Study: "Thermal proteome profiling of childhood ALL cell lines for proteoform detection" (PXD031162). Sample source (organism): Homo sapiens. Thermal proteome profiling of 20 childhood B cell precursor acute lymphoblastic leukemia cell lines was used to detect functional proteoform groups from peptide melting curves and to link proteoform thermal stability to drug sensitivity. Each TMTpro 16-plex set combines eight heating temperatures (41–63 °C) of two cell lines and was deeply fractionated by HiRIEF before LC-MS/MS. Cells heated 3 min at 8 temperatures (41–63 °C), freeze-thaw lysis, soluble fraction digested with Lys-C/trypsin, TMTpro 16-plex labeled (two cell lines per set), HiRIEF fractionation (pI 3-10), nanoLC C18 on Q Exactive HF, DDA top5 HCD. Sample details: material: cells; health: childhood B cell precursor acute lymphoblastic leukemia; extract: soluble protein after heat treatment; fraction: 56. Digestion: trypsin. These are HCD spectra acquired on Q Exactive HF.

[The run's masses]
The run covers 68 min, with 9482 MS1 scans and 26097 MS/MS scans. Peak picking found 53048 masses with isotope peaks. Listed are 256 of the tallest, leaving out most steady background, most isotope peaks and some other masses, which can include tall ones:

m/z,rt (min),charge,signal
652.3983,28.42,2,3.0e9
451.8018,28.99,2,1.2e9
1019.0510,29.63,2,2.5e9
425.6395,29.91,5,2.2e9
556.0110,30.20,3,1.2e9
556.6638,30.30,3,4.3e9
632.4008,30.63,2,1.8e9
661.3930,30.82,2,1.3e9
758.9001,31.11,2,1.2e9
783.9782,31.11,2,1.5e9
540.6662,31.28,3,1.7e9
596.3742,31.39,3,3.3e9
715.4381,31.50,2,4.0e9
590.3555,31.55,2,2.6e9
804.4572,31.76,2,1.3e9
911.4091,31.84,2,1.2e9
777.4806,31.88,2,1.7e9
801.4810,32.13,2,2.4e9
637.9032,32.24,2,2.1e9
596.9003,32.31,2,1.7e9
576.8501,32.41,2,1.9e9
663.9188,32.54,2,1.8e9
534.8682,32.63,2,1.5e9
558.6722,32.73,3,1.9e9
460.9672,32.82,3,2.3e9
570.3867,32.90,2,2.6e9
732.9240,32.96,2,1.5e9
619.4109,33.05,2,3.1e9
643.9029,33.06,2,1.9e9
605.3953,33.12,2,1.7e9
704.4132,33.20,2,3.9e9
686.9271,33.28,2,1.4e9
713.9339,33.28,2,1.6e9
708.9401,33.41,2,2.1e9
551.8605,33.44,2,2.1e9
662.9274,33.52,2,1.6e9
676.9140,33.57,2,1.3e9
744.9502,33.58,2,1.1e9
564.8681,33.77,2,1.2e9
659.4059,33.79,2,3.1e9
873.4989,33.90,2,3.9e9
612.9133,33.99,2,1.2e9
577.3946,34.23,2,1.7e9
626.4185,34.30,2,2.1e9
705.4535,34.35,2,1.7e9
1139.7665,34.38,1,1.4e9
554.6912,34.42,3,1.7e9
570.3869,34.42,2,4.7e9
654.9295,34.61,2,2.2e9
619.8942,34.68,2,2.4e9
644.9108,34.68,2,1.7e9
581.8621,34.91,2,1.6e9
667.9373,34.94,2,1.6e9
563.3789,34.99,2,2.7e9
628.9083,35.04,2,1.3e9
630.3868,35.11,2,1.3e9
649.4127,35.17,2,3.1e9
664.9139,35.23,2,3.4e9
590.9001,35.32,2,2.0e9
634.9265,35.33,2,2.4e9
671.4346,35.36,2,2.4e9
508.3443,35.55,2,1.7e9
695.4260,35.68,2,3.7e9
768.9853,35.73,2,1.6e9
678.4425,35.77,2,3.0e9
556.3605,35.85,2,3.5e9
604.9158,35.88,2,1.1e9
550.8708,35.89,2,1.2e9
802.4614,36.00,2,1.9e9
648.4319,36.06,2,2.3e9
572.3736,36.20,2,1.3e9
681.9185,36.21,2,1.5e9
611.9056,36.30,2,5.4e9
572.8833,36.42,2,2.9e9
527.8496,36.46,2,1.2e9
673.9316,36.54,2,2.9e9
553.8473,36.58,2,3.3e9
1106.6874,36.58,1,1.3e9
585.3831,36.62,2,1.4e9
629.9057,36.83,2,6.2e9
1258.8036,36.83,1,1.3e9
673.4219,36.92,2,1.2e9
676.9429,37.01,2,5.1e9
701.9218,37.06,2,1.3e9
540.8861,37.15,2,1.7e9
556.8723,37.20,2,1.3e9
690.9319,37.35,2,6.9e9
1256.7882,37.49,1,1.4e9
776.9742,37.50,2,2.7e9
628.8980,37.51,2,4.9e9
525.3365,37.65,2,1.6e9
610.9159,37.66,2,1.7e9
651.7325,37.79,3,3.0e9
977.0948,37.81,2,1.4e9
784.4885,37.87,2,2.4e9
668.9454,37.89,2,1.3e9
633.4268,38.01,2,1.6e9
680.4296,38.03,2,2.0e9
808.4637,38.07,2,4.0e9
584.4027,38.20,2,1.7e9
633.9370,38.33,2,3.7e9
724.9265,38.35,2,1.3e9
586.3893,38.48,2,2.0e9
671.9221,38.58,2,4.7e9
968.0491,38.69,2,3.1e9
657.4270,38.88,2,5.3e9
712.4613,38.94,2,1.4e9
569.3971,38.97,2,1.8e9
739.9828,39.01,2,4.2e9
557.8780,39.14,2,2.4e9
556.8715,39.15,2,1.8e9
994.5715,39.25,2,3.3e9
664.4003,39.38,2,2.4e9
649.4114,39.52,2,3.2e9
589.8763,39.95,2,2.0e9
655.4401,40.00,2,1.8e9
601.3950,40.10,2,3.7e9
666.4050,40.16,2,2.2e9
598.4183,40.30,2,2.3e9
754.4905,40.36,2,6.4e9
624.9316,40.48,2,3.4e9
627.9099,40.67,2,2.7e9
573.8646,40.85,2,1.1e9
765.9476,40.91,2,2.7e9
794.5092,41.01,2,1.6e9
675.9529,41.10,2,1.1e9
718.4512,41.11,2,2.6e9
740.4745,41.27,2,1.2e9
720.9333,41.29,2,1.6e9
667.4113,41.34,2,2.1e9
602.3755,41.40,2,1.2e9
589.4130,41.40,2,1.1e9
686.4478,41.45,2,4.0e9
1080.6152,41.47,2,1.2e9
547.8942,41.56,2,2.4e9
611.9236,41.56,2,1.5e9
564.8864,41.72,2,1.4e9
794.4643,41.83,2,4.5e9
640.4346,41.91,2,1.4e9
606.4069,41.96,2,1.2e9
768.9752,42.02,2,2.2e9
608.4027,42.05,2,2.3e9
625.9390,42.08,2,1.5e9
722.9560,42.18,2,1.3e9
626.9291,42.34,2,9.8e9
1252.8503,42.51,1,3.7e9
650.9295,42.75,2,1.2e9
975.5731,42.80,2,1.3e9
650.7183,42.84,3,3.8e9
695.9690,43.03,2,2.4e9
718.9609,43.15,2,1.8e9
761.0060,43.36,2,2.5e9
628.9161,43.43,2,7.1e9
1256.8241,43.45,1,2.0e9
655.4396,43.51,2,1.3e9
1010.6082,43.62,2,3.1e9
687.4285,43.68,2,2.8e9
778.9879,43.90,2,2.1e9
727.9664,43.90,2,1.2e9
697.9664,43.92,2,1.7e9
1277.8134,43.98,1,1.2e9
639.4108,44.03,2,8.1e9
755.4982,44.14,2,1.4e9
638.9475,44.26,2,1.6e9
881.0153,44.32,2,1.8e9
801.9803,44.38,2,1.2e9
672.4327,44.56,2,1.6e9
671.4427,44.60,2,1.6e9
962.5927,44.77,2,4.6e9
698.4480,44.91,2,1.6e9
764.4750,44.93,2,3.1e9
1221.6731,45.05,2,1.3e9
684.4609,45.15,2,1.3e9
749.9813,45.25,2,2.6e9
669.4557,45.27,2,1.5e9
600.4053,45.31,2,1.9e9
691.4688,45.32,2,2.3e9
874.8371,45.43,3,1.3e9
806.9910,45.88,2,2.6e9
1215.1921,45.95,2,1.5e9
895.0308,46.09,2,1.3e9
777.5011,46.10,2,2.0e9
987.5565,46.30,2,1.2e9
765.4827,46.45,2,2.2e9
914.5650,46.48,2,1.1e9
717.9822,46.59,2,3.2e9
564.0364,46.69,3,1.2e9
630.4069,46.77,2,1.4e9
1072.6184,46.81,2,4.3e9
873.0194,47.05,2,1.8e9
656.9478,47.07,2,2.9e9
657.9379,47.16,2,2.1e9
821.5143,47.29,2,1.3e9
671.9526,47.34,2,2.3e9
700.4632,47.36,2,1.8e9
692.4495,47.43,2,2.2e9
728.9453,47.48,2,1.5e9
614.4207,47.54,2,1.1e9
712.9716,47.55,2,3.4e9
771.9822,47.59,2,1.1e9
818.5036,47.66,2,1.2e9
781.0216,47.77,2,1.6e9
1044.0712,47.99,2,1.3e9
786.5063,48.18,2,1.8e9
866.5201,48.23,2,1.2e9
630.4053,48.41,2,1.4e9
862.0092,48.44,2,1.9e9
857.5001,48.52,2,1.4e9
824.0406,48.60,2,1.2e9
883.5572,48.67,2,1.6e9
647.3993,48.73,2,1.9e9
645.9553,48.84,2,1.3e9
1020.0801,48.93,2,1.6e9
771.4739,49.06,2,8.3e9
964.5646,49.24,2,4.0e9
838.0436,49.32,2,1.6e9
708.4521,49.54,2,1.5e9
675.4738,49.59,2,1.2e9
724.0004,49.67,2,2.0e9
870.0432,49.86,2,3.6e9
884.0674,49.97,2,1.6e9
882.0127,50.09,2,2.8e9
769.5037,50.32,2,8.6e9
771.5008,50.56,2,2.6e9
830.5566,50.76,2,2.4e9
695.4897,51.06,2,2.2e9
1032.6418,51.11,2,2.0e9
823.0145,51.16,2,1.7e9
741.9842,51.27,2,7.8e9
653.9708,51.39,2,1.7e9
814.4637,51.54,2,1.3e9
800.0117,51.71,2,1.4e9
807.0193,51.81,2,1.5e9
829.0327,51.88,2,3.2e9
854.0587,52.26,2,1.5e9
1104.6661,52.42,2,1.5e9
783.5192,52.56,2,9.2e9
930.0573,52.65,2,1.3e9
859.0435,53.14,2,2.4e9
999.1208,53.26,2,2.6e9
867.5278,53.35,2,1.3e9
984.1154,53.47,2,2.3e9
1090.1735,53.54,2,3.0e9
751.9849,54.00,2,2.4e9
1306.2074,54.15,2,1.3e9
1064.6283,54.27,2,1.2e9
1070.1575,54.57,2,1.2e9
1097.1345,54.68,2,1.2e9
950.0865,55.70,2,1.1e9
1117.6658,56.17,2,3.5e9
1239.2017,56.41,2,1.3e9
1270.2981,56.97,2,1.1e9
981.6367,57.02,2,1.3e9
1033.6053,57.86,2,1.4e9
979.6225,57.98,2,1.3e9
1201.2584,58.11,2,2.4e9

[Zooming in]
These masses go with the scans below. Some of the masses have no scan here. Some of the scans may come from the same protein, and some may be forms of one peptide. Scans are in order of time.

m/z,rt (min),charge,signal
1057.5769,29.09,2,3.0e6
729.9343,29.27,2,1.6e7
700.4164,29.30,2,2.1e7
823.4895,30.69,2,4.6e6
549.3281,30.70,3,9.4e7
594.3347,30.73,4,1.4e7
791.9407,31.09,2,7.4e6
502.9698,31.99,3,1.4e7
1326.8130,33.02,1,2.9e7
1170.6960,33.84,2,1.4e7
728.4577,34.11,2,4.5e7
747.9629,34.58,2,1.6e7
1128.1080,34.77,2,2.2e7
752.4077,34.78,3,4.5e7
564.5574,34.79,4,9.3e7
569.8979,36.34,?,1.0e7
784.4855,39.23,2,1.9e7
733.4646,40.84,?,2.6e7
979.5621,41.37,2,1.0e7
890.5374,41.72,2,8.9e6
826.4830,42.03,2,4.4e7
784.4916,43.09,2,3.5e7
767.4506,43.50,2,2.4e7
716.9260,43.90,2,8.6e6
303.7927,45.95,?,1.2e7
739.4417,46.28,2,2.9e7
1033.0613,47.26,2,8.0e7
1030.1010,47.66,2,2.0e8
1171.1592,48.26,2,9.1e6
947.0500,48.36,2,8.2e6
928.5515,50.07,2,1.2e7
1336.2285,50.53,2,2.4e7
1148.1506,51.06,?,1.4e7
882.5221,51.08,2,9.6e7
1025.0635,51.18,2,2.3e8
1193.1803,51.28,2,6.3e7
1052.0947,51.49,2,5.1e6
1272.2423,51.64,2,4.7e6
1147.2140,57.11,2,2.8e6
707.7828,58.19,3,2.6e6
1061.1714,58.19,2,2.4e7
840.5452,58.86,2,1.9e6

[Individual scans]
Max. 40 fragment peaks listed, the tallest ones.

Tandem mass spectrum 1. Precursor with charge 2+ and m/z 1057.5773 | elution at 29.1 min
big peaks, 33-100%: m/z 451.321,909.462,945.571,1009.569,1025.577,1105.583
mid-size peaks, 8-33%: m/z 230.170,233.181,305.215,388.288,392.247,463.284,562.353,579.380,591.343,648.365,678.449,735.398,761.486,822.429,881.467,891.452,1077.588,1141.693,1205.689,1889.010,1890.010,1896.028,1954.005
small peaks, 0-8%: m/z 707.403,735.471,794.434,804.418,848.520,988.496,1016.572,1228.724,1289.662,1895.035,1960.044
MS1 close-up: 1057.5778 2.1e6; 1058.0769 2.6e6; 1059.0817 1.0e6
What each peak is: y1 = 451.321 | y2 = 579.380 | y3 = 678.449 | y6 = 1009.569 | y8 = 1205.689 | b1 = 392.247 | b2 = 463.284 | b3 = 591.343 | b4 = 648.365 | b5 = 735.398 | b6 = 822.429 | b7 = 909.462 | b9 = 1105.583 | b11 = 1289.662 | y2-17 = 562.353 | y4-64 = 761.486 | y5-64 = 848.520 | y6-64 = 945.571 | y8-64 = 1141.693 | y9-64 = 1228.724 | b6-18 = 804.418 | b7-18 = 891.452 | b8-18 = 988.496 | a5 = 707.403 | a6 = 794.434 | a7 = 881.467 | a9 = 1077.588 | prec-64(2+) = 1025.577 | tag ion = 305.215
Matches: {"(tmtpro)-SAQGSSSPVPSM(ox)VQK(tmtpro)": "99%"}

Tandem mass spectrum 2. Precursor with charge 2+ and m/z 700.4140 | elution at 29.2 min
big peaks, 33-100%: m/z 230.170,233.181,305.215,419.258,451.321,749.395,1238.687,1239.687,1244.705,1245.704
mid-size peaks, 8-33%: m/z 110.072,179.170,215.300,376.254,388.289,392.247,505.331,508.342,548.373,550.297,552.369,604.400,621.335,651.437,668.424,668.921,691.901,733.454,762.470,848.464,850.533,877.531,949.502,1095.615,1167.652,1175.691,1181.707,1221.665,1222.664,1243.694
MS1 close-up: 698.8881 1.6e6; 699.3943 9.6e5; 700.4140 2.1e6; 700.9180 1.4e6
What each peak is: y1 = 451.321 | y2 = 552.369 | y3 = 651.437 | y5 = 850.533 | b1 = 419.258 | b2 = 550.297 | b3 = 621.335 | b4 = 749.395 | b5 = 848.464 | y4-17 = 762.470 | prec-17(2+) = 691.901 | tag ion = 305.215
Matches: {"(tmtpro)-NMAQVTK(tmtpro)": "99%"}

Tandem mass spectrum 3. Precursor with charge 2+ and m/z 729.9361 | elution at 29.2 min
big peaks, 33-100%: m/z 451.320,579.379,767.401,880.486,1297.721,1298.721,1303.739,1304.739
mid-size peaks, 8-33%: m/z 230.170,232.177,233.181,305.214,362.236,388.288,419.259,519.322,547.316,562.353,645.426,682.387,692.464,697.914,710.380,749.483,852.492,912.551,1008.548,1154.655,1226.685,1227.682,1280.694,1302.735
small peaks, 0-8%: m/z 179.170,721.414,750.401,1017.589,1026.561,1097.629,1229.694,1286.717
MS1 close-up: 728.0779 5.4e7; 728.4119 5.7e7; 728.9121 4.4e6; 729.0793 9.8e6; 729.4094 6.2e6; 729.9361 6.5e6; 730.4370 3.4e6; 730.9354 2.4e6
What each peak is: y1 = 451.320 | y2 = 579.379 | y3 = 692.464 | y4 = 749.483 | y5 = 912.551 | y7 = 1097.629 | b1 = 362.236 | b2 = 419.259 | b3 = 547.316 | b4 = 710.380 | b5 = 767.401 | b6 = 880.486 | b7 = 1008.548 | y2-17 = 562.353 | a3 = 519.322 | a4 = 682.387 | a6 = 852.492 | prec-17(2+) = 721.414 | tag ion = 305.214
Matches: {"(tmtpro)-GGQYGIQK(tmtpro)": "99%"}

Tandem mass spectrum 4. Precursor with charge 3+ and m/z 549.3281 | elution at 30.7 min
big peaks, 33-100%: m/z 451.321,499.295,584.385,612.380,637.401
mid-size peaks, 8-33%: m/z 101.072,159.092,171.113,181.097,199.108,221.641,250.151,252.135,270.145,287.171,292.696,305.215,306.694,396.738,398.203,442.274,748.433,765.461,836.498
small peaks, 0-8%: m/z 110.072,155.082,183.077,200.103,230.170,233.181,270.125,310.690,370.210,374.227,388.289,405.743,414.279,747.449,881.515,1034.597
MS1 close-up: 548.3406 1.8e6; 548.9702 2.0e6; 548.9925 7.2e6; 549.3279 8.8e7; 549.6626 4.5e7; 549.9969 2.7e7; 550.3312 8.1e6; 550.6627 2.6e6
What each peak is: y1 = 451.321 | y2 = 637.401 | y3 = 765.461 | y4 = 836.498 | y6 = 1034.597 | b1 = 442.274 | b1(2+) = 221.641 | b2 = 499.295 | b2(2+) = 250.151 | b3 = 612.380 | b3(2+) = 306.694 | b5(2+) = 405.743 | b6 = 881.515 | y2-17(2+) = 310.690 | y3-18 = 747.449 | y3-17 = 748.433 | b5-18(2+) = 396.738 | a1 = 414.279 | a3 = 584.385 | int. GI = 171.113 | int. PT-18 = 181.097 | int. PT = 199.108 | int. AQ = 200.103 | int. PTA-18 = 252.135 | int. PTA = 270.145 | int. PTAQ = 398.203 | imm(Q) = 101.072 | imm(H) = 110.072 | imm(W) = 159.092 | tag ion = 305.215
Matches: {"(tmtpro)-HGIPTAQWK(tmtpro)": "99%"}

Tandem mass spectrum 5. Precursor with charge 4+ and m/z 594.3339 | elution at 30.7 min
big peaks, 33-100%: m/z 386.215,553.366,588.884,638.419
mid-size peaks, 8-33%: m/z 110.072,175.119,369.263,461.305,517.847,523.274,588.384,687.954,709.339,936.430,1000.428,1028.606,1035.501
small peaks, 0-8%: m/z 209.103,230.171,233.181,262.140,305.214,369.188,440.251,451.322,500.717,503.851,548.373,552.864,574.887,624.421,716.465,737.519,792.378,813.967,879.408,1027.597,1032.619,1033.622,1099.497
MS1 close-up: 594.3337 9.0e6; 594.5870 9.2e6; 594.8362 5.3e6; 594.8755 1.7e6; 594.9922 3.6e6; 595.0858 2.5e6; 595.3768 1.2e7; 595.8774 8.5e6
What each peak is: y1 = 175.119 | y3 = 386.215 | y4 = 523.274 | y4(2+) = 262.140 | y6 = 709.339 | y9 = 1000.428 | y9(2+) = 500.717 | y10 = 1099.497 | b1 = 737.519 | b1(2+) = 369.263 | b3(2+) = 461.305 | b4(2+) = 517.847 | b5(2+) = 553.366 | b6(2+) = 588.884 | b7(2+) = 638.419 | b8(2+) = 687.954 | b9(2+) = 716.465 | y3-17 = 369.188 | y7-64 = 792.378 | y8-64 = 879.408 | y9-64 = 936.430 | y10-64 = 1035.501 | int. AH = 209.103 | int. PSIAA = 440.251 | imm(H) = 110.072 | tag ion = 305.214
Matches: {"(tmtpro)-K(tmtpro)PSIAAVVGSM(ox)DAHPNR": "99%"}

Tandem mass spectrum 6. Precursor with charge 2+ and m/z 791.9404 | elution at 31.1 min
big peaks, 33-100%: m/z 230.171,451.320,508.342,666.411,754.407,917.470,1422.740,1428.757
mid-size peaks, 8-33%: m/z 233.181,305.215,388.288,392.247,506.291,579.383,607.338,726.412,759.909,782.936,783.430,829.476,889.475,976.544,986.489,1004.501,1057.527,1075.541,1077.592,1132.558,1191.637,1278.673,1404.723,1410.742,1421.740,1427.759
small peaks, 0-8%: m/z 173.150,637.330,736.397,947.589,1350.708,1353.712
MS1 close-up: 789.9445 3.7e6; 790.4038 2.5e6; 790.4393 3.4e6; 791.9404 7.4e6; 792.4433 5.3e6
What each peak is: y1 = 451.320 | y2 = 508.342 | y3 = 579.383 | y4 = 666.411 | y5 = 829.476 | y6 = 976.544 | y7 = 1077.592 | y8 = 1191.637 | b1 = 392.247 | b2 = 506.291 | b3 = 607.338 | b4 = 754.407 | b5 = 917.470 | b6 = 1004.501 | b7 = 1075.541 | b8 = 1132.558 | b4-18 = 736.397 | b6-18 = 986.489 | b7-18 = 1057.527 | a4 = 726.412 | a5 = 889.475 | prec-18(2+) = 782.936 | prec-17(2+) = 783.430 | tag ion = 305.215
Matches: {"(tmtpro)-SNTFYSAGK(tmtpro)": "99%"}

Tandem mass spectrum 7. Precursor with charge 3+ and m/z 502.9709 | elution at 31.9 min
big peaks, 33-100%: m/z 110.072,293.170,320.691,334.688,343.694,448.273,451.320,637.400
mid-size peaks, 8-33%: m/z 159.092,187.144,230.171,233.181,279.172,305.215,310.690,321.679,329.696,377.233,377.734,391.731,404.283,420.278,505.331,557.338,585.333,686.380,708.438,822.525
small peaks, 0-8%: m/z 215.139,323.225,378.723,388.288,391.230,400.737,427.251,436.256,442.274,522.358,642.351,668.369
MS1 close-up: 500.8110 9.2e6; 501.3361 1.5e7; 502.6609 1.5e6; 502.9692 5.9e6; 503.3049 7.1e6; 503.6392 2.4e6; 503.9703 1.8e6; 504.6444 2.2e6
What each peak is: y1 = 451.320 | y2 = 637.400 | y3 = 708.438 | b1 = 448.273 | b2 = 585.333 | b2(2+) = 293.170 | b3 = 686.380 | b3(2+) = 343.694 | y2-17(2+) = 310.690 | b3-18 = 668.369 | b3-18(2+) = 334.688 | b4-18(2+) = 391.230 | a1 = 420.278 | a2 = 557.338 | int. TL-28 = 187.144 | int. TL = 215.139 | imm(H) = 110.072 | imm(W) = 159.092 | tag ion = 305.215
Matches: {"(tmtpro)-E(me)HTLAWK(tmtpro)": "90%"}

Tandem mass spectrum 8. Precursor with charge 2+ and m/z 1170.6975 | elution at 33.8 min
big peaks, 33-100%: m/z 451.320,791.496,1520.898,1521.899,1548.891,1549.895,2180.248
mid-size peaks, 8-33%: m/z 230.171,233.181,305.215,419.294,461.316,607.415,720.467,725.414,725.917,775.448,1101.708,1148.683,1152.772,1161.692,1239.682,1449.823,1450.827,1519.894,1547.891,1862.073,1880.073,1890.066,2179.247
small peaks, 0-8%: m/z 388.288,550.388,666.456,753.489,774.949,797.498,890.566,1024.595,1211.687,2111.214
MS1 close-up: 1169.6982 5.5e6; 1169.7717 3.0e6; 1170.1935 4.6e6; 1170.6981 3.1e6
What each peak is: y1 = 451.320 | y2 = 550.388 | y3 = 607.415 | y5 = 791.496 | y6 = 890.566 | b1 = 461.316 | b5 = 797.498 | b9 = 1239.682 | b11 = 1449.823 | b11(2+) = 725.414 | b12 = 1548.891 | b12(2+) = 774.949 | prec-17(2+) = 1161.692 | tag ion = 305.215 | b11(2+)+i = 725.917 | b12(2+)+i = 775.448 | b11+i = 1450.827 | b12+i = 1549.895
Matches: {"(tmtpro)-RPPAAPEN(deam)TPLVPSGVK(tmtpro) at M+1": "45%", "(tmtpro)-RPPAAPENTPLVPSGVK(tmtpro) at M+2": "45%"}
The extra dalton could be deamidation or an isotope peak.

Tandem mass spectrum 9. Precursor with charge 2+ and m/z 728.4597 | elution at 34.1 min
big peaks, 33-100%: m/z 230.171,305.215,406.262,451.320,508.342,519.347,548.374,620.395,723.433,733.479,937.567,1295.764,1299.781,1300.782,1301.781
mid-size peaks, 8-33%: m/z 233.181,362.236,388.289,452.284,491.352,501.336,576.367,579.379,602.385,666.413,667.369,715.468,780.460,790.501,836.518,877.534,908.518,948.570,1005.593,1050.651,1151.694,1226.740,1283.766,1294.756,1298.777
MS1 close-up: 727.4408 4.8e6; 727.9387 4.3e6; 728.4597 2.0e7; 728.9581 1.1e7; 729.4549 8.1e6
What each peak is: y1 = 451.320 | y2 = 508.342 | y3 = 579.379 | y4 = 666.413 | y5 = 723.433 | y6 = 836.518 | y7 = 937.567 | y8 = 1050.651 | b1 = 406.262 | b2 = 519.347 | b3 = 620.395 | b4 = 733.479 | b5 = 790.501 | b6 = 877.534 | b7 = 948.570 | b8 = 1005.593 | b2-18 = 501.336 | b3-18 = 602.385 | b4-18 = 715.468 | a2 = 491.352 | tag ion = 305.215
Matches: {"(tmtpro)-TLTIGSAGK(tmtpro)": "65%", "(tmtpro)-TITIGSAGK(tmtpro)": "30%"}
The I/L forms fit the peaks equally well.

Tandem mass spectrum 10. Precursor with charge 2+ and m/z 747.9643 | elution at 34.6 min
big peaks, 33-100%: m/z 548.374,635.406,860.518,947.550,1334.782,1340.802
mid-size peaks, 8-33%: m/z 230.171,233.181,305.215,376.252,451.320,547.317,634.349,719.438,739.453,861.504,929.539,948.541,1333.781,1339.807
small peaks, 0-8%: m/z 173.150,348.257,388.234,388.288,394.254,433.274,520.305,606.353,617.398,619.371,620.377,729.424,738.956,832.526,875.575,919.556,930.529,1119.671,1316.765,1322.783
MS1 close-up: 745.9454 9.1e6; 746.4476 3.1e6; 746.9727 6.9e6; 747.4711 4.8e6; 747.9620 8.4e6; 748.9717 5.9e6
What each peak is: y1 = 451.320 | y2 = 548.374 | y3 = 635.406 | y8 = 1119.671 | b1 = 376.252 | b2 = 433.274 | b3 = 547.317 | b4 = 634.349 | b6 = 860.518 | b7 = 947.550 | y3-18 = 617.398 | b5-18 = 729.424 | b7-18 = 929.539 | b7-17 = 930.529 | a1 = 348.257 | a4 = 606.353 | a6 = 832.526 | a7 = 919.556 | prec-18(2+) = 738.956 | prec-17(2+) = 739.453 | tag ion = 305.215
Matches: {"(tmtpro)-AGNSLLSPK(tmtpro)": "99%"}

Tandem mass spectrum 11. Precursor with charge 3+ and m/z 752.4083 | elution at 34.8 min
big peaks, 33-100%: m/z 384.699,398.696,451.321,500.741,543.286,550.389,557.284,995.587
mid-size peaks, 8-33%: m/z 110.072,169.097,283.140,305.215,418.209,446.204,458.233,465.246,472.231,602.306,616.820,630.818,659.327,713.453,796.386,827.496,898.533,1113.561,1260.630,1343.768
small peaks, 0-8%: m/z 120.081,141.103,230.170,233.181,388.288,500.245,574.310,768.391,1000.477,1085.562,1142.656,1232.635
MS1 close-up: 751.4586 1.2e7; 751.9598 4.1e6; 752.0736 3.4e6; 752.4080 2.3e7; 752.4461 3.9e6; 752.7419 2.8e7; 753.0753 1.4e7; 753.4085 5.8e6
What each peak is: y1 = 451.321 | y2 = 550.389 | y3 = 713.453 | y4 = 827.496 | y5 = 898.533 | y6 = 995.587 | y7 = 1142.656 | b1 = 465.246 | b2 = 602.306 | b3 = 659.327 | b4 = 796.386 | b4(2+) = 398.696 | b5(2+) = 472.231 | b6 = 1000.477 | b6(2+) = 500.741 | b7 = 1113.561 | b7(2+) = 557.284 | b8 = 1260.630 | b8(2+) = 630.818 | a2 = 574.310 | a4 = 768.391 | a7 = 1085.562 | a8 = 1232.635 | int. PA-28 = 141.103 | int. PA = 169.097 | int. PAN = 283.140 | int. PANY = 446.204 | imm(H) = 110.072 | imm(F) = 120.081 | tag ion = 305.215
Matches: {"(tmtpro)-C(cam)HGHFGLFPANYVK(tmtpro)": "99%"}

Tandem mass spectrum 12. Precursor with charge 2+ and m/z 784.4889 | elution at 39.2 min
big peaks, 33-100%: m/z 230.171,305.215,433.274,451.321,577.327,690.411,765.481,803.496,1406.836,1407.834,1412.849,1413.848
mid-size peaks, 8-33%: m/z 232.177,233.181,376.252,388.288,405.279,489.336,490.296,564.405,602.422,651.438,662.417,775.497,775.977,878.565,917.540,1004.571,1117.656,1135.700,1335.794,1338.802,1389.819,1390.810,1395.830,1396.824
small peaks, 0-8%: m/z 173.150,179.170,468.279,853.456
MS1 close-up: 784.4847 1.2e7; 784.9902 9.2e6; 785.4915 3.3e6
What each peak is: y1 = 451.321 | y2 = 564.405 | y3 = 651.438 | y4 = 765.481 | y5 = 878.565 | y8 = 1135.700 | b1 = 433.274 | b2 = 490.296 | b3 = 577.327 | b4 = 690.411 | b5 = 803.496 | b6 = 917.540 | b7 = 1004.571 | b8 = 1117.656 | a1 = 405.279 | a4 = 662.417 | a5 = 775.497 | prec-17(2+) = 775.977 | tag ion = 305.215
Matches: {"(tmtpro)-QGSLINSLK(tmtpro)": "99%"}

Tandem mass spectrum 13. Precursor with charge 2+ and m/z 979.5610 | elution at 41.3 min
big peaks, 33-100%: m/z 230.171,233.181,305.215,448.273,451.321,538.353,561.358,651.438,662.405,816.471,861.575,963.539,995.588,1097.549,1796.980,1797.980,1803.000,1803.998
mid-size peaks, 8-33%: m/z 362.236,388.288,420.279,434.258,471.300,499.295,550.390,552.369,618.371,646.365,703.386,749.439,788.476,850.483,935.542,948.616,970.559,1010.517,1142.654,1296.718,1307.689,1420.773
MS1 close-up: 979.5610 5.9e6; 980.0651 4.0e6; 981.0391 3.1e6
Compared with scan 11, this peptide measures about 297.10 Da lighter. Shared peaks include scan 11's y1, y2, y6 and y7. Shifted by that mass: that scan's b3 to 362.236 (b1 here), b4 to 499.295 (b2 here), b6 to 703.386 (b4 here), b7 to 816.471 (b5 here), b8 to 963.539 (b6 here).
What each peak is: y1 = 451.321 | y2 = 550.390 | y6 = 995.588 | y7 = 1142.654 | b1 = 362.236 | b2 = 499.295 | b3 = 646.365 | b4 = 703.386 | b5 = 816.471 | b6 = 963.539 | a2 = 471.300 | a3 = 618.371 | a5 = 788.476 | a6 = 935.542 | prec-18(2+) = 970.559 | tag ion = 305.215
Matches: {"(tmtpro)-GHFGLFPANYVK(tmtpro)": "99%"}

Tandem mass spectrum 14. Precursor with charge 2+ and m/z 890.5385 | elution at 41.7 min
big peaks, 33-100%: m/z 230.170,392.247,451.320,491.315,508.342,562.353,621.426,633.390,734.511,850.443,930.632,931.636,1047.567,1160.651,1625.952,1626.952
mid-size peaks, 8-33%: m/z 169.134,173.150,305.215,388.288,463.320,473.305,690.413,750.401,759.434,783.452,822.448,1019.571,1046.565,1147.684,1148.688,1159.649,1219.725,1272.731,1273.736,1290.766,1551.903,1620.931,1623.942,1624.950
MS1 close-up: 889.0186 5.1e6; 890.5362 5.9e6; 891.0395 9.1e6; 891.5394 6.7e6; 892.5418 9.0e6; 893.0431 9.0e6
What each peak is: y1 = 451.320 | y2 = 508.342 | y3 = 621.426 | y4 = 734.511 | y6 = 930.632 | y8 = 1147.684 | b1 = 392.247 | b2 = 491.315 | b3 = 562.353 | b4 = 633.390 | b5 = 690.413 | b6 = 850.443 | b8 = 1046.565 | b9 = 1159.649 | b10 = 1272.731 | b2-18 = 473.305 | a2 = 463.320 | a6 = 822.448 | tag ion = 305.215
Matches: {"(tmtpro)-SVAAGC(cam)PVLLGK(tmtpro)": "99%"}

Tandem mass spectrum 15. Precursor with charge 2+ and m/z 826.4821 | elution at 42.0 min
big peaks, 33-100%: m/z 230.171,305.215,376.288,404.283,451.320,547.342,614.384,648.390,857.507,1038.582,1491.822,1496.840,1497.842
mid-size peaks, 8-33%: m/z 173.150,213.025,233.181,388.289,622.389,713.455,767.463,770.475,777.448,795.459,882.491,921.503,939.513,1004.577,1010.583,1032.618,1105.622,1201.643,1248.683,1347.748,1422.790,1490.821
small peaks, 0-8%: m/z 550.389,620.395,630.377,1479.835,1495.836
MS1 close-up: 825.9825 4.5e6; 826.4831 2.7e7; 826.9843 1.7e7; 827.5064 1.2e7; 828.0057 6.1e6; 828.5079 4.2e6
What each peak is: y1 = 451.320 | y2 = 614.384 | y3 = 713.455 | y4 = 770.475 | y5 = 857.507 | y6 = 1004.577 | y7 = 1105.622 | y8 = 1248.683 | b1 = 404.283 | b2 = 547.342 | b3 = 648.390 | b4 = 795.459 | b5 = 882.491 | b6 = 939.513 | b7 = 1038.582 | b8 = 1201.643 | b3-18 = 630.377 | b4-18 = 777.448 | b6-18 = 921.503 | a1 = 376.288 | a3 = 620.395 | a4 = 767.463 | a7 = 1010.583 | tag ion = 305.215
Matches: {"(tmtpro)-VE(me)TFSGVYK(tmtpro)": "90%"}

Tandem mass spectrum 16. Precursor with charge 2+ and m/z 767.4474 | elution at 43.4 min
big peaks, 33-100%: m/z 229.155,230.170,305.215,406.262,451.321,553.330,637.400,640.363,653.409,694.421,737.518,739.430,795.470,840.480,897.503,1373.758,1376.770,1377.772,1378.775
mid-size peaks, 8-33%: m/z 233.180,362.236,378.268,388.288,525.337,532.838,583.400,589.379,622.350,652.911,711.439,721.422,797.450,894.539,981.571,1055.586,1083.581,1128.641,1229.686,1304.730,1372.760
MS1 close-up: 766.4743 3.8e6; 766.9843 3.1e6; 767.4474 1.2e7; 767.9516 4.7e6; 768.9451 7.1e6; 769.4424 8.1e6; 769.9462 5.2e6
What each peak is: y1 = 451.321 | y2 = 637.400 | y3 = 694.421 | y4 = 795.470 | y5 = 894.539 | y6 = 981.571 | y7 = 1128.641 | b1 = 406.262 | b2 = 553.330 | b3 = 640.363 | b4 = 739.430 | b5 = 840.480 | b6 = 897.503 | b7 = 1083.581 | b3-18 = 622.350 | b4-18 = 721.422 | a1 = 378.268 | a2 = 525.337 | a4 = 711.439 | a7 = 1055.586 | tag ion = 305.215
Matches: {"(tmtpro)-TFSVTGWK(tmtpro)": "99%"}

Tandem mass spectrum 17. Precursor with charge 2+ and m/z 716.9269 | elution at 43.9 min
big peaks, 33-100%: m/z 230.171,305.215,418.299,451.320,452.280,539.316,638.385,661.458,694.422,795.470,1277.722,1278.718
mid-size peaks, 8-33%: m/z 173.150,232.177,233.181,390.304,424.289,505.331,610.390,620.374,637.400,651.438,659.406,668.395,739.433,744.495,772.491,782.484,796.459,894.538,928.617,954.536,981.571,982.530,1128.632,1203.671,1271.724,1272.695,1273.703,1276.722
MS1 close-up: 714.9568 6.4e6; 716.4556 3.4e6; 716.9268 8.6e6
Against scan 16, the neutral mass is about 101.04 Da lighter. Shared peaks include scan 16's y1, y2, y3, y4, y5 and y6. Moved by the same mass: that scan's b2 to 452.280 (b1 here), b3 to 539.316 (b2 here), b4 to 638.385 (b3 here), b5 to 739.433 (b4 here), b6 to 796.459 (b5 here).
What each peak is: y1 = 451.320 | y2 = 637.400 | y3 = 694.422 | y4 = 795.470 | y5 = 894.538 | y6 = 981.571 | b1 = 452.280 | b2 = 539.316 | b3 = 638.385 | b4 = 739.433 | b5 = 796.459 | b6 = 982.530 | b3-18 = 620.374 | a1 = 424.289 | a3 = 610.390 | a6 = 954.536 | tag ion = 305.215
Matches: {"(tmtpro)-FSVTGWK(tmtpro)": "99%"}

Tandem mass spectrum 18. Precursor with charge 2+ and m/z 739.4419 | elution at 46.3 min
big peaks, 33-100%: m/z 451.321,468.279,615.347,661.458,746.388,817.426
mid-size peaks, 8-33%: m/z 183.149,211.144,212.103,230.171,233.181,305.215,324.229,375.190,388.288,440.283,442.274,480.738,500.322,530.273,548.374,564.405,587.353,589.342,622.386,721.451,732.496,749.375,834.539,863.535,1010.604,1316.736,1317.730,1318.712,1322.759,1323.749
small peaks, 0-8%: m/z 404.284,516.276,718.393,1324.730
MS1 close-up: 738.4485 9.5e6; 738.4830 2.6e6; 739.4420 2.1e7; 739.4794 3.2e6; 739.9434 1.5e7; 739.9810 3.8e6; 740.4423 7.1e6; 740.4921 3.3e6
What each peak is: y1 = 451.321 | y2 = 564.405 | y3 = 661.458 | y4 = 732.496 | y5 = 863.535 | y6 = 1010.604 | b1 = 468.279 | b2 = 615.347 | b3 = 746.388 | b4 = 817.426 | a1 = 440.283 | a2 = 587.353 | a3 = 718.393 | int. PL-28 = 183.149 | int. PL = 211.144 | tag ion = 305.215
Matches: {"(tmtpro)-YFMAPLK(tmtpro)": "99%"}

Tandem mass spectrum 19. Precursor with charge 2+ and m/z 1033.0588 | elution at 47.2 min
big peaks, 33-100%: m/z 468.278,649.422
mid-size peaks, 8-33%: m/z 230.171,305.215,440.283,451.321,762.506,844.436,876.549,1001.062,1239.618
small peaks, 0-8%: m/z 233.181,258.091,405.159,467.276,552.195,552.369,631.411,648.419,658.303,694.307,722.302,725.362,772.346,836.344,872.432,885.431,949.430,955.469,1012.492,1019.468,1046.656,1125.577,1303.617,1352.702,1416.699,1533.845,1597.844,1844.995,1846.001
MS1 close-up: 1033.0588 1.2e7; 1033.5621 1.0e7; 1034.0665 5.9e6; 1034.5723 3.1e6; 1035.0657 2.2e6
What each peak is: y1 = 451.321 | y2 = 552.369 | y3 = 649.422 | y4 = 762.506 | y5 = 876.549 | y7 = 1046.656 | y11 = 1597.844 | b1 = 468.278 | b3 = 725.362 | b4 = 872.432 | b5 = 1019.468 | b8 = 1303.617 | b9 = 1416.699 | y3-18 = 631.411 | y11-64 = 1533.845 | b5-64 = 955.469 | b6-64 = 1012.492 | b7-64 = 1125.577 | b8-64 = 1239.618 | b9-64 = 1352.702 | a1 = 440.283 | a4 = 844.436 | prec-64(2+) = 1001.062 | int. PC(cam) = 258.091 | int. PC(cam)F = 405.159 | int. PC(cam)FM(ox) = 552.195 | int. PC(cam)FM(ox)GI = 722.302 | tag ion = 305.215
Matches: {"(tmtpro)-YPC(cam)FM(ox)GINIPTK(tmtpro)": "99%"}

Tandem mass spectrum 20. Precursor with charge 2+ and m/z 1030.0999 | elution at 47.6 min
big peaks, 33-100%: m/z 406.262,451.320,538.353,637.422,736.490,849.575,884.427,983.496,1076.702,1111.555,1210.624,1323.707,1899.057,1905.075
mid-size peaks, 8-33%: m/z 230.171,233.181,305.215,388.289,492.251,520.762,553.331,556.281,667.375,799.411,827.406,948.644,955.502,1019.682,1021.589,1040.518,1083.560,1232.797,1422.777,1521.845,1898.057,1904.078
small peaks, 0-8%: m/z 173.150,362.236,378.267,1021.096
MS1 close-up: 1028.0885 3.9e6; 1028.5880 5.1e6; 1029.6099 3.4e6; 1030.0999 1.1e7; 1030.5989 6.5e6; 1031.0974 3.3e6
What each peak is: y1 = 451.320 | y2 = 538.353 | y3 = 637.422 | y4 = 736.490 | y5 = 849.575 | y6 = 948.644 | y7 = 1019.682 | y8 = 1076.702 | y10 = 1232.797 | b1 = 406.262 | b2 = 553.331 | b3 = 667.375 | b4 = 827.406 | b5 = 884.427 | b6 = 983.496 | b7 = 1040.518 | b8 = 1111.555 | b9 = 1210.624 | b10 = 1323.707 | b11 = 1422.777 | b12 = 1521.845 | a1 = 378.267 | a4 = 799.411 | a6 = 955.502 | a8 = 1083.560 | prec-18(2+) = 1021.096 | prec-17(2+) = 1021.589 | tag ion = 305.215
Matches: {"(tmtpro)-TFNC(cam)GVGAVLVVSK(tmtpro)": "99%"}

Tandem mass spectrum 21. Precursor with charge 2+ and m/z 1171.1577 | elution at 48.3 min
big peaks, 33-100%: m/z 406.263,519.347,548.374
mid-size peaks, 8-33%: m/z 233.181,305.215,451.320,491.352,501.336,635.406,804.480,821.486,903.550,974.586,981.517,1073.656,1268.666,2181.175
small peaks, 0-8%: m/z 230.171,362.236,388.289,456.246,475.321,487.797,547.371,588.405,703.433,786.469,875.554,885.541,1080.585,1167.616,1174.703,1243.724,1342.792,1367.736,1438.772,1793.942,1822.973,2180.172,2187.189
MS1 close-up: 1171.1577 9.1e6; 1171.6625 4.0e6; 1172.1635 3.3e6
What each peak is: y1 = 451.320 | y2 = 548.374 | y3 = 635.406 | y4 = 821.486 | y5 = 981.517 | y6 = 1080.585 | y7 = 1167.616 | y8 = 1268.666 | y9 = 1367.736 | y10 = 1438.772 | y14 = 1822.973 | b1 = 406.263 | b2 = 519.347 | b4 = 703.433 | b5 = 804.480 | b6 = 903.550 | b7 = 974.586 | b8 = 1073.656 | b9 = 1174.703 | b14 = 1793.942 | b2-18 = 501.336 | b5-18 = 786.469 | b6-18 = 885.541 | b10-18 = 1243.724 | b11-18 = 1342.792 | a2 = 491.352 | a3 = 588.405 | a6 = 875.554 | int. PSTVA = 456.246 | tag ion = 305.215
Matches: {"(tmtpro)-TLPSTVAVTSVC(cam)WSPK(tmtpro)": "99%"}

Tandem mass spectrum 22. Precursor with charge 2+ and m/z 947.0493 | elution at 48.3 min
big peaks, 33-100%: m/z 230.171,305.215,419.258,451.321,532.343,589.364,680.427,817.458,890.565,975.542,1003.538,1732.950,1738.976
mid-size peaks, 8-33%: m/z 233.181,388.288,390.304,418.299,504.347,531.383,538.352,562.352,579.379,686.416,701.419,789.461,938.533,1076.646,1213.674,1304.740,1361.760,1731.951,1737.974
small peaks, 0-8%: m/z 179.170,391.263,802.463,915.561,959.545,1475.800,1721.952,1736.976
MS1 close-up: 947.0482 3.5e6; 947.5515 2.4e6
What each peak is: y1 = 451.321 | y2 = 579.379 | y3 = 680.427 | y5 = 890.565 | y6 = 1076.646 | y8 = 1304.740 | y9 = 1361.760 | b1 = 419.258 | b2 = 532.343 | b3 = 589.364 | b4 = 686.416 | b5 = 817.458 | b6 = 1003.538 | b8 = 1213.674 | y2-17 = 562.352 | a1 = 391.263 | a2 = 504.347 | a5 = 789.461 | a6 = 975.542 | prec-17(2+) = 938.533 | tag ion = 305.215
Matches: {"(tmtpro)-NLGPMWPITQK(tmtpro)": "99%"}

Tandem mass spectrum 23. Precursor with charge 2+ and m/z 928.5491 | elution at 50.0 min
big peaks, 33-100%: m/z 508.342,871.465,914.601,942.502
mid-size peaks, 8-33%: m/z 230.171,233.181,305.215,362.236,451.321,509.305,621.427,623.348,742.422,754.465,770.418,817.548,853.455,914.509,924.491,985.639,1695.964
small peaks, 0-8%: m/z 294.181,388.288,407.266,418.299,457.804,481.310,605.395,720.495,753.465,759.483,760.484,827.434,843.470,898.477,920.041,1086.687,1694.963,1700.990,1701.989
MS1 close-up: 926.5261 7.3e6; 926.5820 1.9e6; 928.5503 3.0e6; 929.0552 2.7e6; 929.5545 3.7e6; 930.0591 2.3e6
What each peak is: y1 = 451.321 | y2 = 508.342 | y3 = 621.427 | y4 = 720.495 | y5 = 817.548 | y6 = 914.601 | y6(2+) = 457.804 | y7 = 985.639 | y8 = 1086.687 | b1 = 362.236 | b2 = 509.305 | b3 = 623.348 | b4 = 770.418 | b5 = 871.465 | b6 = 942.502 | b5-18 = 853.455 | b6-18 = 924.491 | a2 = 481.310 | a4 = 742.422 | a5 = 843.470 | a6 = 914.509 | prec-17(2+) = 920.041 | int. PPV = 294.181 | int. PPVL = 407.266 | tag ion = 305.215
Matches: {"(tmtpro)-GFNFTAPPVLGK(tmtpro)": "99%"}

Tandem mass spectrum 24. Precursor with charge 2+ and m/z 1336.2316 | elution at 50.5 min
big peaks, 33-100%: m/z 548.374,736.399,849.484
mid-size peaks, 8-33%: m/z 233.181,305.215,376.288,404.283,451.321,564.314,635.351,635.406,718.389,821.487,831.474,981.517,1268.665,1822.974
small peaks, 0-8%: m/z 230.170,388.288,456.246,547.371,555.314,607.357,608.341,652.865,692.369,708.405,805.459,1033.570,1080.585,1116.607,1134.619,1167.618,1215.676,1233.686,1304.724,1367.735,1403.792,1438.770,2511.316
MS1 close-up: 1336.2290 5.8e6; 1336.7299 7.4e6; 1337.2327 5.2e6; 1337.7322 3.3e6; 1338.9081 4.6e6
Compared with scan 21, this peptide measures about 330.15 Da heavier. The peaks in common include that scan's y4, y5, y6, y7, y8, y9, y10 and y14. Shifted by that mass: that scan's b1 to 736.399 (b4 here), b2 to 849.484 (b5 here), b4 to 1033.570 (b7 here), b5 to 1134.619 (b8 here), b6 to 1233.686 (b9 here).
What each peak is: y1 = 451.321 | y2 = 548.374 | y3 = 635.406 | y4 = 821.487 | y5 = 981.517 | y6 = 1080.585 | y7 = 1167.618 | y8 = 1268.665 | y9 = 1367.735 | y10 = 1438.770 | y14 = 1822.974 | b1 = 404.283 | b2 = 564.314 | b3 = 635.351 | b4 = 736.399 | b5 = 849.484 | b7 = 1033.570 | b8 = 1134.619 | b9 = 1233.686 | b10 = 1304.724 | b11 = 1403.792 | b4-18 = 718.389 | b5-18 = 831.474 | b8-18 = 1116.607 | b9-18 = 1215.676 | a1 = 376.288 | a3 = 607.357 | a4 = 708.405 | int. PSTVA = 456.246 | int. PSTVAV = 555.314 | tag ion = 305.215
Matches: {"(tmtpro)-VC(cam)ATLPSTVAVTSVC(cam)WSPK(tmtpro)": "99%"}

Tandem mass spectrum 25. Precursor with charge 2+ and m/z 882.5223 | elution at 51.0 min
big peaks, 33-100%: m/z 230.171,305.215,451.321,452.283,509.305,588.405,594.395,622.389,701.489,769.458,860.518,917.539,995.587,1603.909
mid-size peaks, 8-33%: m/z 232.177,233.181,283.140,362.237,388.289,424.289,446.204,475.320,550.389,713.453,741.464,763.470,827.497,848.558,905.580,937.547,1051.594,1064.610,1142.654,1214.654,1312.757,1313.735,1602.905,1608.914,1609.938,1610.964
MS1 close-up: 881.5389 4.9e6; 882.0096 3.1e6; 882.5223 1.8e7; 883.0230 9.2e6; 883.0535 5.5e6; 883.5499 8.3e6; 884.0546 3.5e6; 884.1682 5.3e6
Compared with scan 13, this peptide measures about 194.08 Da lighter. Shared peaks include scan 13's y1, y2, y6 and y7. Shifted by that mass: scan 13's b3 to 452.283 (b1 here), b4 to 509.305 (b2 here), b5 to 622.389 (b3 here), b6 to 769.458 (b4 here).
What each peak is: y1 = 451.321 | y2 = 550.389 | y3 = 713.453 | y4 = 827.497 | y6 = 995.587 | y7 = 1142.654 | y9 = 1312.757 | b1 = 452.283 | b2 = 509.305 | b3 = 622.389 | b4 = 769.458 | b6 = 937.547 | b7 = 1051.594 | b8 = 1214.654 | b9 = 1313.735 | a1 = 424.289 | a3 = 594.395 | a4 = 741.464 | int. PAN = 283.140 | int. PANY = 446.204 | tag ion = 305.215
Matches: {"(tmtpro)-FGLFPANYVK(tmtpro)": "99%"}

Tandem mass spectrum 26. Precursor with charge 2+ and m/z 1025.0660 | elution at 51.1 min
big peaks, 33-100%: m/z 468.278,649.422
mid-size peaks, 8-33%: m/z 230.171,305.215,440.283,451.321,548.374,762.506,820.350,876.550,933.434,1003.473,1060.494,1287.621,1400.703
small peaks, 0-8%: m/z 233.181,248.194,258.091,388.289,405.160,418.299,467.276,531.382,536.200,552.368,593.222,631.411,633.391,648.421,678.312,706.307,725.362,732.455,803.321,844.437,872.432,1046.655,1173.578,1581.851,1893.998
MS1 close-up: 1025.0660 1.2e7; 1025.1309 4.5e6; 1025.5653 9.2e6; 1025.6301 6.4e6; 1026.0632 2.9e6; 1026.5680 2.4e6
Against scan 19, the neutral mass is about 15.99 Da lighter. Shared peaks include scan 19's b3, b4, y1, y2, y3, y4, y5 and y7. Shifted by that mass: that scan's b5 to 1003.473, b8 to 1287.621, b9 to 1400.703, y11 to 1581.851.
What each peak is: y1 = 451.321 | y2 = 552.368 | y3 = 649.422 | y4 = 762.506 | y5 = 876.550 | y7 = 1046.655 | y11 = 1581.851 | b1 = 468.278 | b3 = 725.362 | b4 = 872.432 | b5 = 1003.473 | b6 = 1060.494 | b7 = 1173.578 | b8 = 1287.621 | b9 = 1400.703 | y3-18 = 631.411 | a1 = 440.283 | a4 = 844.437 | int. PC(cam) = 258.091 | int. PC(cam)F = 405.160 | int. PC(cam)FM = 536.200 | int. PC(cam)FMG = 593.222 | int. PC(cam)FMGI = 706.307 | tag ion = 305.215
Matches: {"(tmtpro)-YPC(cam)FMGINIPTK(tmtpro)": "99%"}

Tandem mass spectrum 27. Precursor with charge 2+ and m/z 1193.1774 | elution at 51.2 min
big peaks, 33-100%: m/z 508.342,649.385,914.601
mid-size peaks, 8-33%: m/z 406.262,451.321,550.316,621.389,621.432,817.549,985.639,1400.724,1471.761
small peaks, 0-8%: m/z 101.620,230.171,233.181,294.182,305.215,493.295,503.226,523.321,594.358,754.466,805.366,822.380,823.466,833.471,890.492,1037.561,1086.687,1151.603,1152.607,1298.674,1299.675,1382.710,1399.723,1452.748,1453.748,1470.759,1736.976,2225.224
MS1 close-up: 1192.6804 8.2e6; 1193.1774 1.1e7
What each peak is: y1 = 451.321 | y2 = 508.342 | y3 = 621.432 | y5 = 817.549 | y6 = 914.601 | y7 = 985.639 | y8 = 1086.687 | b1 = 406.262 | b2 = 493.295 | b3 = 550.316 | b4 = 649.385 | b6 = 833.471 | b7 = 890.492 | b8 = 1037.561 | b9 = 1151.603 | b10 = 1298.674 | b11 = 1399.723 | b12 = 1470.759 | b12-18 = 1452.748 | a4 = 621.389 | int. PPV = 294.182 | int. PSGFN = 503.226 | tag ion = 305.215 | b9+i = 1152.607 | b10+i = 1299.675 | b11+i = 1400.724 | b12-18+i = 1453.748 | b12+i = 1471.761
Matches: {"(tmtpro)-TSGVPSGFNFTAPPVLGK(tmtpro) at M+1": "90%"}

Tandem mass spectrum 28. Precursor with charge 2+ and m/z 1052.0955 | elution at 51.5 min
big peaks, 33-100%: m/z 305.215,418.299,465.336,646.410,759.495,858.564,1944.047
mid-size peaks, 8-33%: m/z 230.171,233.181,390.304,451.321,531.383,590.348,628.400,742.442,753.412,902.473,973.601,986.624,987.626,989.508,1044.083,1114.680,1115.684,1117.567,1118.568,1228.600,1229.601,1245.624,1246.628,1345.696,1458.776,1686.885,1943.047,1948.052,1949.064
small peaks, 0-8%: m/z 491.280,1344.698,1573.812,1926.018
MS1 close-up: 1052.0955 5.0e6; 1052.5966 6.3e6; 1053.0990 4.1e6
What each peak is: y1 = 451.321 | y4 = 902.473 | y5 = 989.508 | y6 = 1117.567 | y7 = 1245.624 | y8 = 1344.698 | b1 = 418.299 | b2 = 531.383 | b3 = 646.410 | b4 = 759.495 | b5 = 858.564 | b6 = 986.624 | b7 = 1114.680 | y7-17 = 1228.600 | b3-18 = 628.400 | a1 = 390.304 | tag ion = 305.215 | b6+i = 987.626 | b7+i = 1115.684 | y6+i = 1118.568 | y7-17+i = 1229.601 | y8+i = 1345.696
Matches: {"(tmtpro)-LLDLVQQSC(pam)NYK(tmtpro)": "70%", "something else": "30%"}

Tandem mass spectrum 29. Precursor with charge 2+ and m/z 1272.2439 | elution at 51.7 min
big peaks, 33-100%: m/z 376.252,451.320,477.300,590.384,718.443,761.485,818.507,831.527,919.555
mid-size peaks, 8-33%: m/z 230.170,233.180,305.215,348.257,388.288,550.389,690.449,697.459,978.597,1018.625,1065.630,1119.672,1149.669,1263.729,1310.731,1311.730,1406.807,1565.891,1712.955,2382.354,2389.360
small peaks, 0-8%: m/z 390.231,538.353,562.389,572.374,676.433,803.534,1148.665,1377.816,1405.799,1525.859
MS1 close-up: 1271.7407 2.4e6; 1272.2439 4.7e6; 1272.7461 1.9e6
What each peak is: y1 = 451.320 | y2 = 550.389 | y4 = 761.485 | y5 = 818.507 | y6 = 919.555 | y7 = 1018.625 | y8 = 1119.672 | b1 = 376.252 | b2 = 477.300 | b3 = 590.384 | b4 = 718.443 | b5 = 831.527 | b6 = 978.597 | b7 = 1065.630 | b10 = 1310.731 | b3-18 = 572.374 | b8-18 = 1148.665 | b11-18 = 1405.799 | a1 = 348.257 | a3 = 562.389 | a4 = 690.449 | a5 = 803.534 | tag ion = 305.215 | b8-18+i = 1149.669 | b10+i = 1311.730 | b11-18+i = 1406.807
Matches: {"(tmtpro)-ATLQIFSTGSITVTGPNVK(tmtpro) at M+1": "99%"}

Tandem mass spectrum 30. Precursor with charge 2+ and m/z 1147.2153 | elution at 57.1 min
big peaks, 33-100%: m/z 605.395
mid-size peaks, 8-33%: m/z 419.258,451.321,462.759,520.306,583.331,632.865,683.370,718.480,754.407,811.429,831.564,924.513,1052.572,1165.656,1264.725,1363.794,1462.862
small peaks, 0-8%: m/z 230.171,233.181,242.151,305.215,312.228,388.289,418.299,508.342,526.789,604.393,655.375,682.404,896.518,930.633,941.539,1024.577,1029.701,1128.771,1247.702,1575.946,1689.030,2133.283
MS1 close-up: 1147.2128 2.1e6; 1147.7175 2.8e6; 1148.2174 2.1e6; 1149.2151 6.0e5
What each peak is: y1 = 451.321 | y2 = 508.342 | y3 = 605.395 | y4 = 718.480 | y5 = 831.564 | y6 = 930.633 | y7 = 1029.701 | y8 = 1128.771 | b1 = 419.258 | b2 = 520.306 | b3 = 683.370 | b4 = 754.407 | b5 = 811.429 | b6 = 924.513 | b7 = 1052.572 | b8 = 1165.656 | b9 = 1264.725 | b10 = 1363.794 | b11 = 1462.862 | b12 = 1575.946 | b13 = 1689.030 | b9-17 = 1247.702 | a3 = 655.375 | a6 = 896.518 | a7 = 1024.577 | int. LQ = 242.151 | int. LVV = 312.228 | tag ion = 305.215
Matches: {"(tmtpro)-NTYAGLQLVVVILPGK(tmtpro)": "99%"}

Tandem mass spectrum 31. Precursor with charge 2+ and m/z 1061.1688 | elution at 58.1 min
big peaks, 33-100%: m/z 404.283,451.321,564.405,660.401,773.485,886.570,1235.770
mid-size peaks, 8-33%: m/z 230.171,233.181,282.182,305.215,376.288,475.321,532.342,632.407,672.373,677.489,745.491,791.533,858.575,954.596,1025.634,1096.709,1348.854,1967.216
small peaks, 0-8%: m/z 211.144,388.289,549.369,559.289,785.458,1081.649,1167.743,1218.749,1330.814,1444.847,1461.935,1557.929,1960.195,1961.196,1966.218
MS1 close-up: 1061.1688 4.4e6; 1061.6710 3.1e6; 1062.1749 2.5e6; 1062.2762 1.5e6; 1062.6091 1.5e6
What each peak is: y1 = 451.321 | y2 = 564.405 | y3 = 677.489 | y4 = 791.533 | y5 = 954.596 | y6 = 1025.634 | y8 = 1235.770 | y9 = 1348.854 | y10 = 1461.935 | b1 = 404.283 | b2 = 475.321 | b3 = 532.342 | b4 = 660.401 | b5 = 773.485 | b6 = 886.570 | b8 = 1096.709 | b9 = 1167.743 | b10 = 1330.814 | b11 = 1444.847 | b12 = 1557.929 | y8-17 = 1218.749 | a1 = 376.288 | a4 = 632.407 | a5 = 745.491 | a6 = 858.575 | int. LP = 211.144 | int. PLA = 282.182 | int. PLAYN = 559.289 | int. PLAYNL = 672.373 | tag ion = 305.215
Matches: {"(tmtpro)-VAGQLLPLAYNLLK(tmtpro)": "99%"}

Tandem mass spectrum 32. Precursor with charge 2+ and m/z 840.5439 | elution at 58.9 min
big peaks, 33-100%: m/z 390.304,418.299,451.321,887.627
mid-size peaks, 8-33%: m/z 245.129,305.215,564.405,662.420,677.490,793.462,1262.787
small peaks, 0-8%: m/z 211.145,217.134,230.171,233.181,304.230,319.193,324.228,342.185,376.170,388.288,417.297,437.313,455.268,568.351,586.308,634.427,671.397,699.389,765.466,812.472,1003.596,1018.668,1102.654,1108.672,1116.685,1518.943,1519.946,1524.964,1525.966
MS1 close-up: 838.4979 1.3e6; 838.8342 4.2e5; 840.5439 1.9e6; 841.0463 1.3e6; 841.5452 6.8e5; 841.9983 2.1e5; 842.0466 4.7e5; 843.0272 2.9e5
What each peak is: y1 = 451.321 | y2 = 564.405 | y3 = 677.490 | y5 = 887.627 | y6 = 1018.668 | y8 = 1262.787 | b1 = 418.299 | b3 = 662.420 | b4 = 793.462 | b6 = 1003.596 | b7 = 1116.685 | a1 = 390.304 | a3 = 634.427 | a4 = 765.466 | int. PL = 211.145 | int. PF-28 = 217.134 | int. PF = 245.129 | int. PLL = 324.228 | int. MPL = 342.185 | int. PFM = 376.170 | int. PLLL = 437.313 | int. MPLL = 455.268 | int. PFMPL = 586.308 | int. PFMPLL = 699.389 | tag ion = 305.215
Matches: {"(tmtpro)-IPFMPLLLK(tmtpro)": "50%", "(tmtpro)-IPFMPLLIK(tmtpro)": "50%"}
The I/L forms fit the peaks equally well.

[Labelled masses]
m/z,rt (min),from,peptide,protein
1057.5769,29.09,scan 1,(tmtpro)-SAQGSSSPVPSM(ox)VQK(tmtpro),NUP214
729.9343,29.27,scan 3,(tmtpro)-GGQYGIQK(tmtpro),HCLS1
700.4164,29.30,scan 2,(tmtpro)-NMAQVTK(tmtpro),CHMP1A
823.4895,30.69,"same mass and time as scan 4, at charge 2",(tmtpro)-HGIPTAQWK(tmtpro),GART
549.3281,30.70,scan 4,(tmtpro)-HGIPTAQWK(tmtpro),GART
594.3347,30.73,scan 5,(tmtpro)-K(tmtpro)PSIAAVVGSM(ox)DAHPNR,AGO2
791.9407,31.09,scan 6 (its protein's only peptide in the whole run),(tmtpro)-SNTFYSAGK(tmtpro),THOC1 (rests on one peptide)
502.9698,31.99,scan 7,(tmtpro)-E(me)HTLAWK(tmtpro),GART
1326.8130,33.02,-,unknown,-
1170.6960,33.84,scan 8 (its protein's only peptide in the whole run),(tmtpro)-RPPAAPEN(deam)TPLVPSGVK(tmtpro) at M+1 (uncertain),PRRC2A (rests on one peptide)
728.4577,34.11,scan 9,(tmtpro)-TLTIGSAGK(tmtpro) (I or L uncertain),KYAT3 (or a close relative)
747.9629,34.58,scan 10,(tmtpro)-AGNSLLSPK(tmtpro),VAV3
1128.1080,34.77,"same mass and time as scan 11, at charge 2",(tmtpro)-C(cam)HGHFGLFPANYVK(tmtpro),HCLS1
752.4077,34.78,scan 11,(tmtpro)-C(cam)HGHFGLFPANYVK(tmtpro),HCLS1
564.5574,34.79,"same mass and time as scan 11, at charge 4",(tmtpro)-C(cam)HGHFGLFPANYVK(tmtpro),HCLS1
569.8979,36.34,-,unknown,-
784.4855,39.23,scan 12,(tmtpro)-QGSLINSLK(tmtpro),NUP214
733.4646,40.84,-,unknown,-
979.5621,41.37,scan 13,(tmtpro)-GHFGLFPANYVK(tmtpro),HCLS1
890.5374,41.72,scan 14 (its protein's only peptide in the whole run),(tmtpro)-SVAAGC(cam)PVLLGK(tmtpro),AVEN (rests on one peptide)
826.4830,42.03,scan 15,(tmtpro)-VE(me)TFSGVYK(tmtpro),RPS7
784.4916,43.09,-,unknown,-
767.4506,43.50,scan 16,(tmtpro)-TFSVTGWK(tmtpro),KYAT3
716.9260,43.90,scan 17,(tmtpro)-FSVTGWK(tmtpro),KYAT3
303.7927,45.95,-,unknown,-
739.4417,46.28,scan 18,(tmtpro)-YFMAPLK(tmtpro),VAV3
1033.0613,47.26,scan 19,(tmtpro)-YPC(cam)FM(ox)GINIPTK(tmtpro),PPAT
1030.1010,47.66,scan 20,(tmtpro)-TFNC(cam)GVGAVLVVSK(tmtpro),GART
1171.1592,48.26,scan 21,(tmtpro)-TLPSTVAVTSVC(cam)WSPK(tmtpro),NUP214
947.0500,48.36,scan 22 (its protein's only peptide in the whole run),(tmtpro)-NLGPMWPITQK(tmtpro),CHST15 (rests on one peptide)
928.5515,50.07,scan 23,(tmtpro)-GFNFTAPPVLGK(tmtpro),NUP214
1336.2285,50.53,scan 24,(tmtpro)-VC(cam)ATLPSTVAVTSVC(cam)WSPK(tmtpro),NUP214
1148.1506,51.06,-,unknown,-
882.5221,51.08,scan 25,(tmtpro)-FGLFPANYVK(tmtpro),HCLS1
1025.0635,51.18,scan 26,(tmtpro)-YPC(cam)FMGINIPTK(tmtpro),PPAT
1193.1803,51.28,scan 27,(tmtpro)-TSGVPSGFNFTAPPVLGK(tmtpro) at M+1,NUP214
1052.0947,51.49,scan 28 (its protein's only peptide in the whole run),(tmtpro)-LLDLVQQSC(pam)NYK(tmtpro) (uncertain),"SNU13, if the peptide is right (rests on one peptide)"
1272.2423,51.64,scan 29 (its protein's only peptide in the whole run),(tmtpro)-ATLQIFSTGSITVTGPNVK(tmtpro) at M+1,TBPL1 (rests on one peptide)
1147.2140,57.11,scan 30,(tmtpro)-NTYAGLQLVVVILPGK(tmtpro),AGO2
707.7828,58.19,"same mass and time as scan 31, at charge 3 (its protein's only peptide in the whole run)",(tmtpro)-VAGQLLPLAYNLLK(tmtpro),Putative histone PARylation factor 1-like (A8MVJ9) (or a close relative) (rests on one peptide)
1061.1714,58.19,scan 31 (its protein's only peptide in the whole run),(tmtpro)-VAGQLLPLAYNLLK(tmtpro),Putative histone PARylation factor 1-like (A8MVJ9) (or a close relative) (rests on one peptide)
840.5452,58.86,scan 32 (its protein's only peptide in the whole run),(tmtpro)-IPFMPLLLK(tmtpro) (I or L uncertain),RAPGEF3 (or a close relative) (rests on one peptide)

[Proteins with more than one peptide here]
- Scans 1, 12, 21, 23, 24 and 27: 6 peptides of Nuclear pore complex protein Nup214 (NUP214, P35658). These scans cover residues 185-203, 651-665, 1165-1173 and 1365-1382 of its 2090 residues.
- Scans 3, 11, 13 and 25: 4 peptides of Hematopoietic lineage cell-specific protein (HCLS1, P14317). These scans cover residues 195-202 and 470-483 of its 486 residues.
- Scans 4, 7 and 20: 3 peptides of Trifunctional purine biosynthetic protein adenosine-3 (GART, P22102). These scans cover residues 14-20, 117-125 and 730-743 of its 1010 residues.
- Scans 5 and 30: 2 peptides of Protein argonaute-2 (AGO2, Q9UKV8). These scans cover residues 510-525 and 608-624 of its 859 residues.
- Scans 9, 16 and 17: 3 peptides of Kynurenine--oxoglutarate transaminase 3 (KYAT3, Q6YP21). These scans cover residues 272-288 of its 454 residues. 1 of the peptides could also come from a close relative.
- Scans 10 and 18: 2 peptides of Guanine nucleotide exchange factor VAV3 (VAV3, Q9UKW4). These scans cover residues 217-223 and 780-788 of its 847 residues.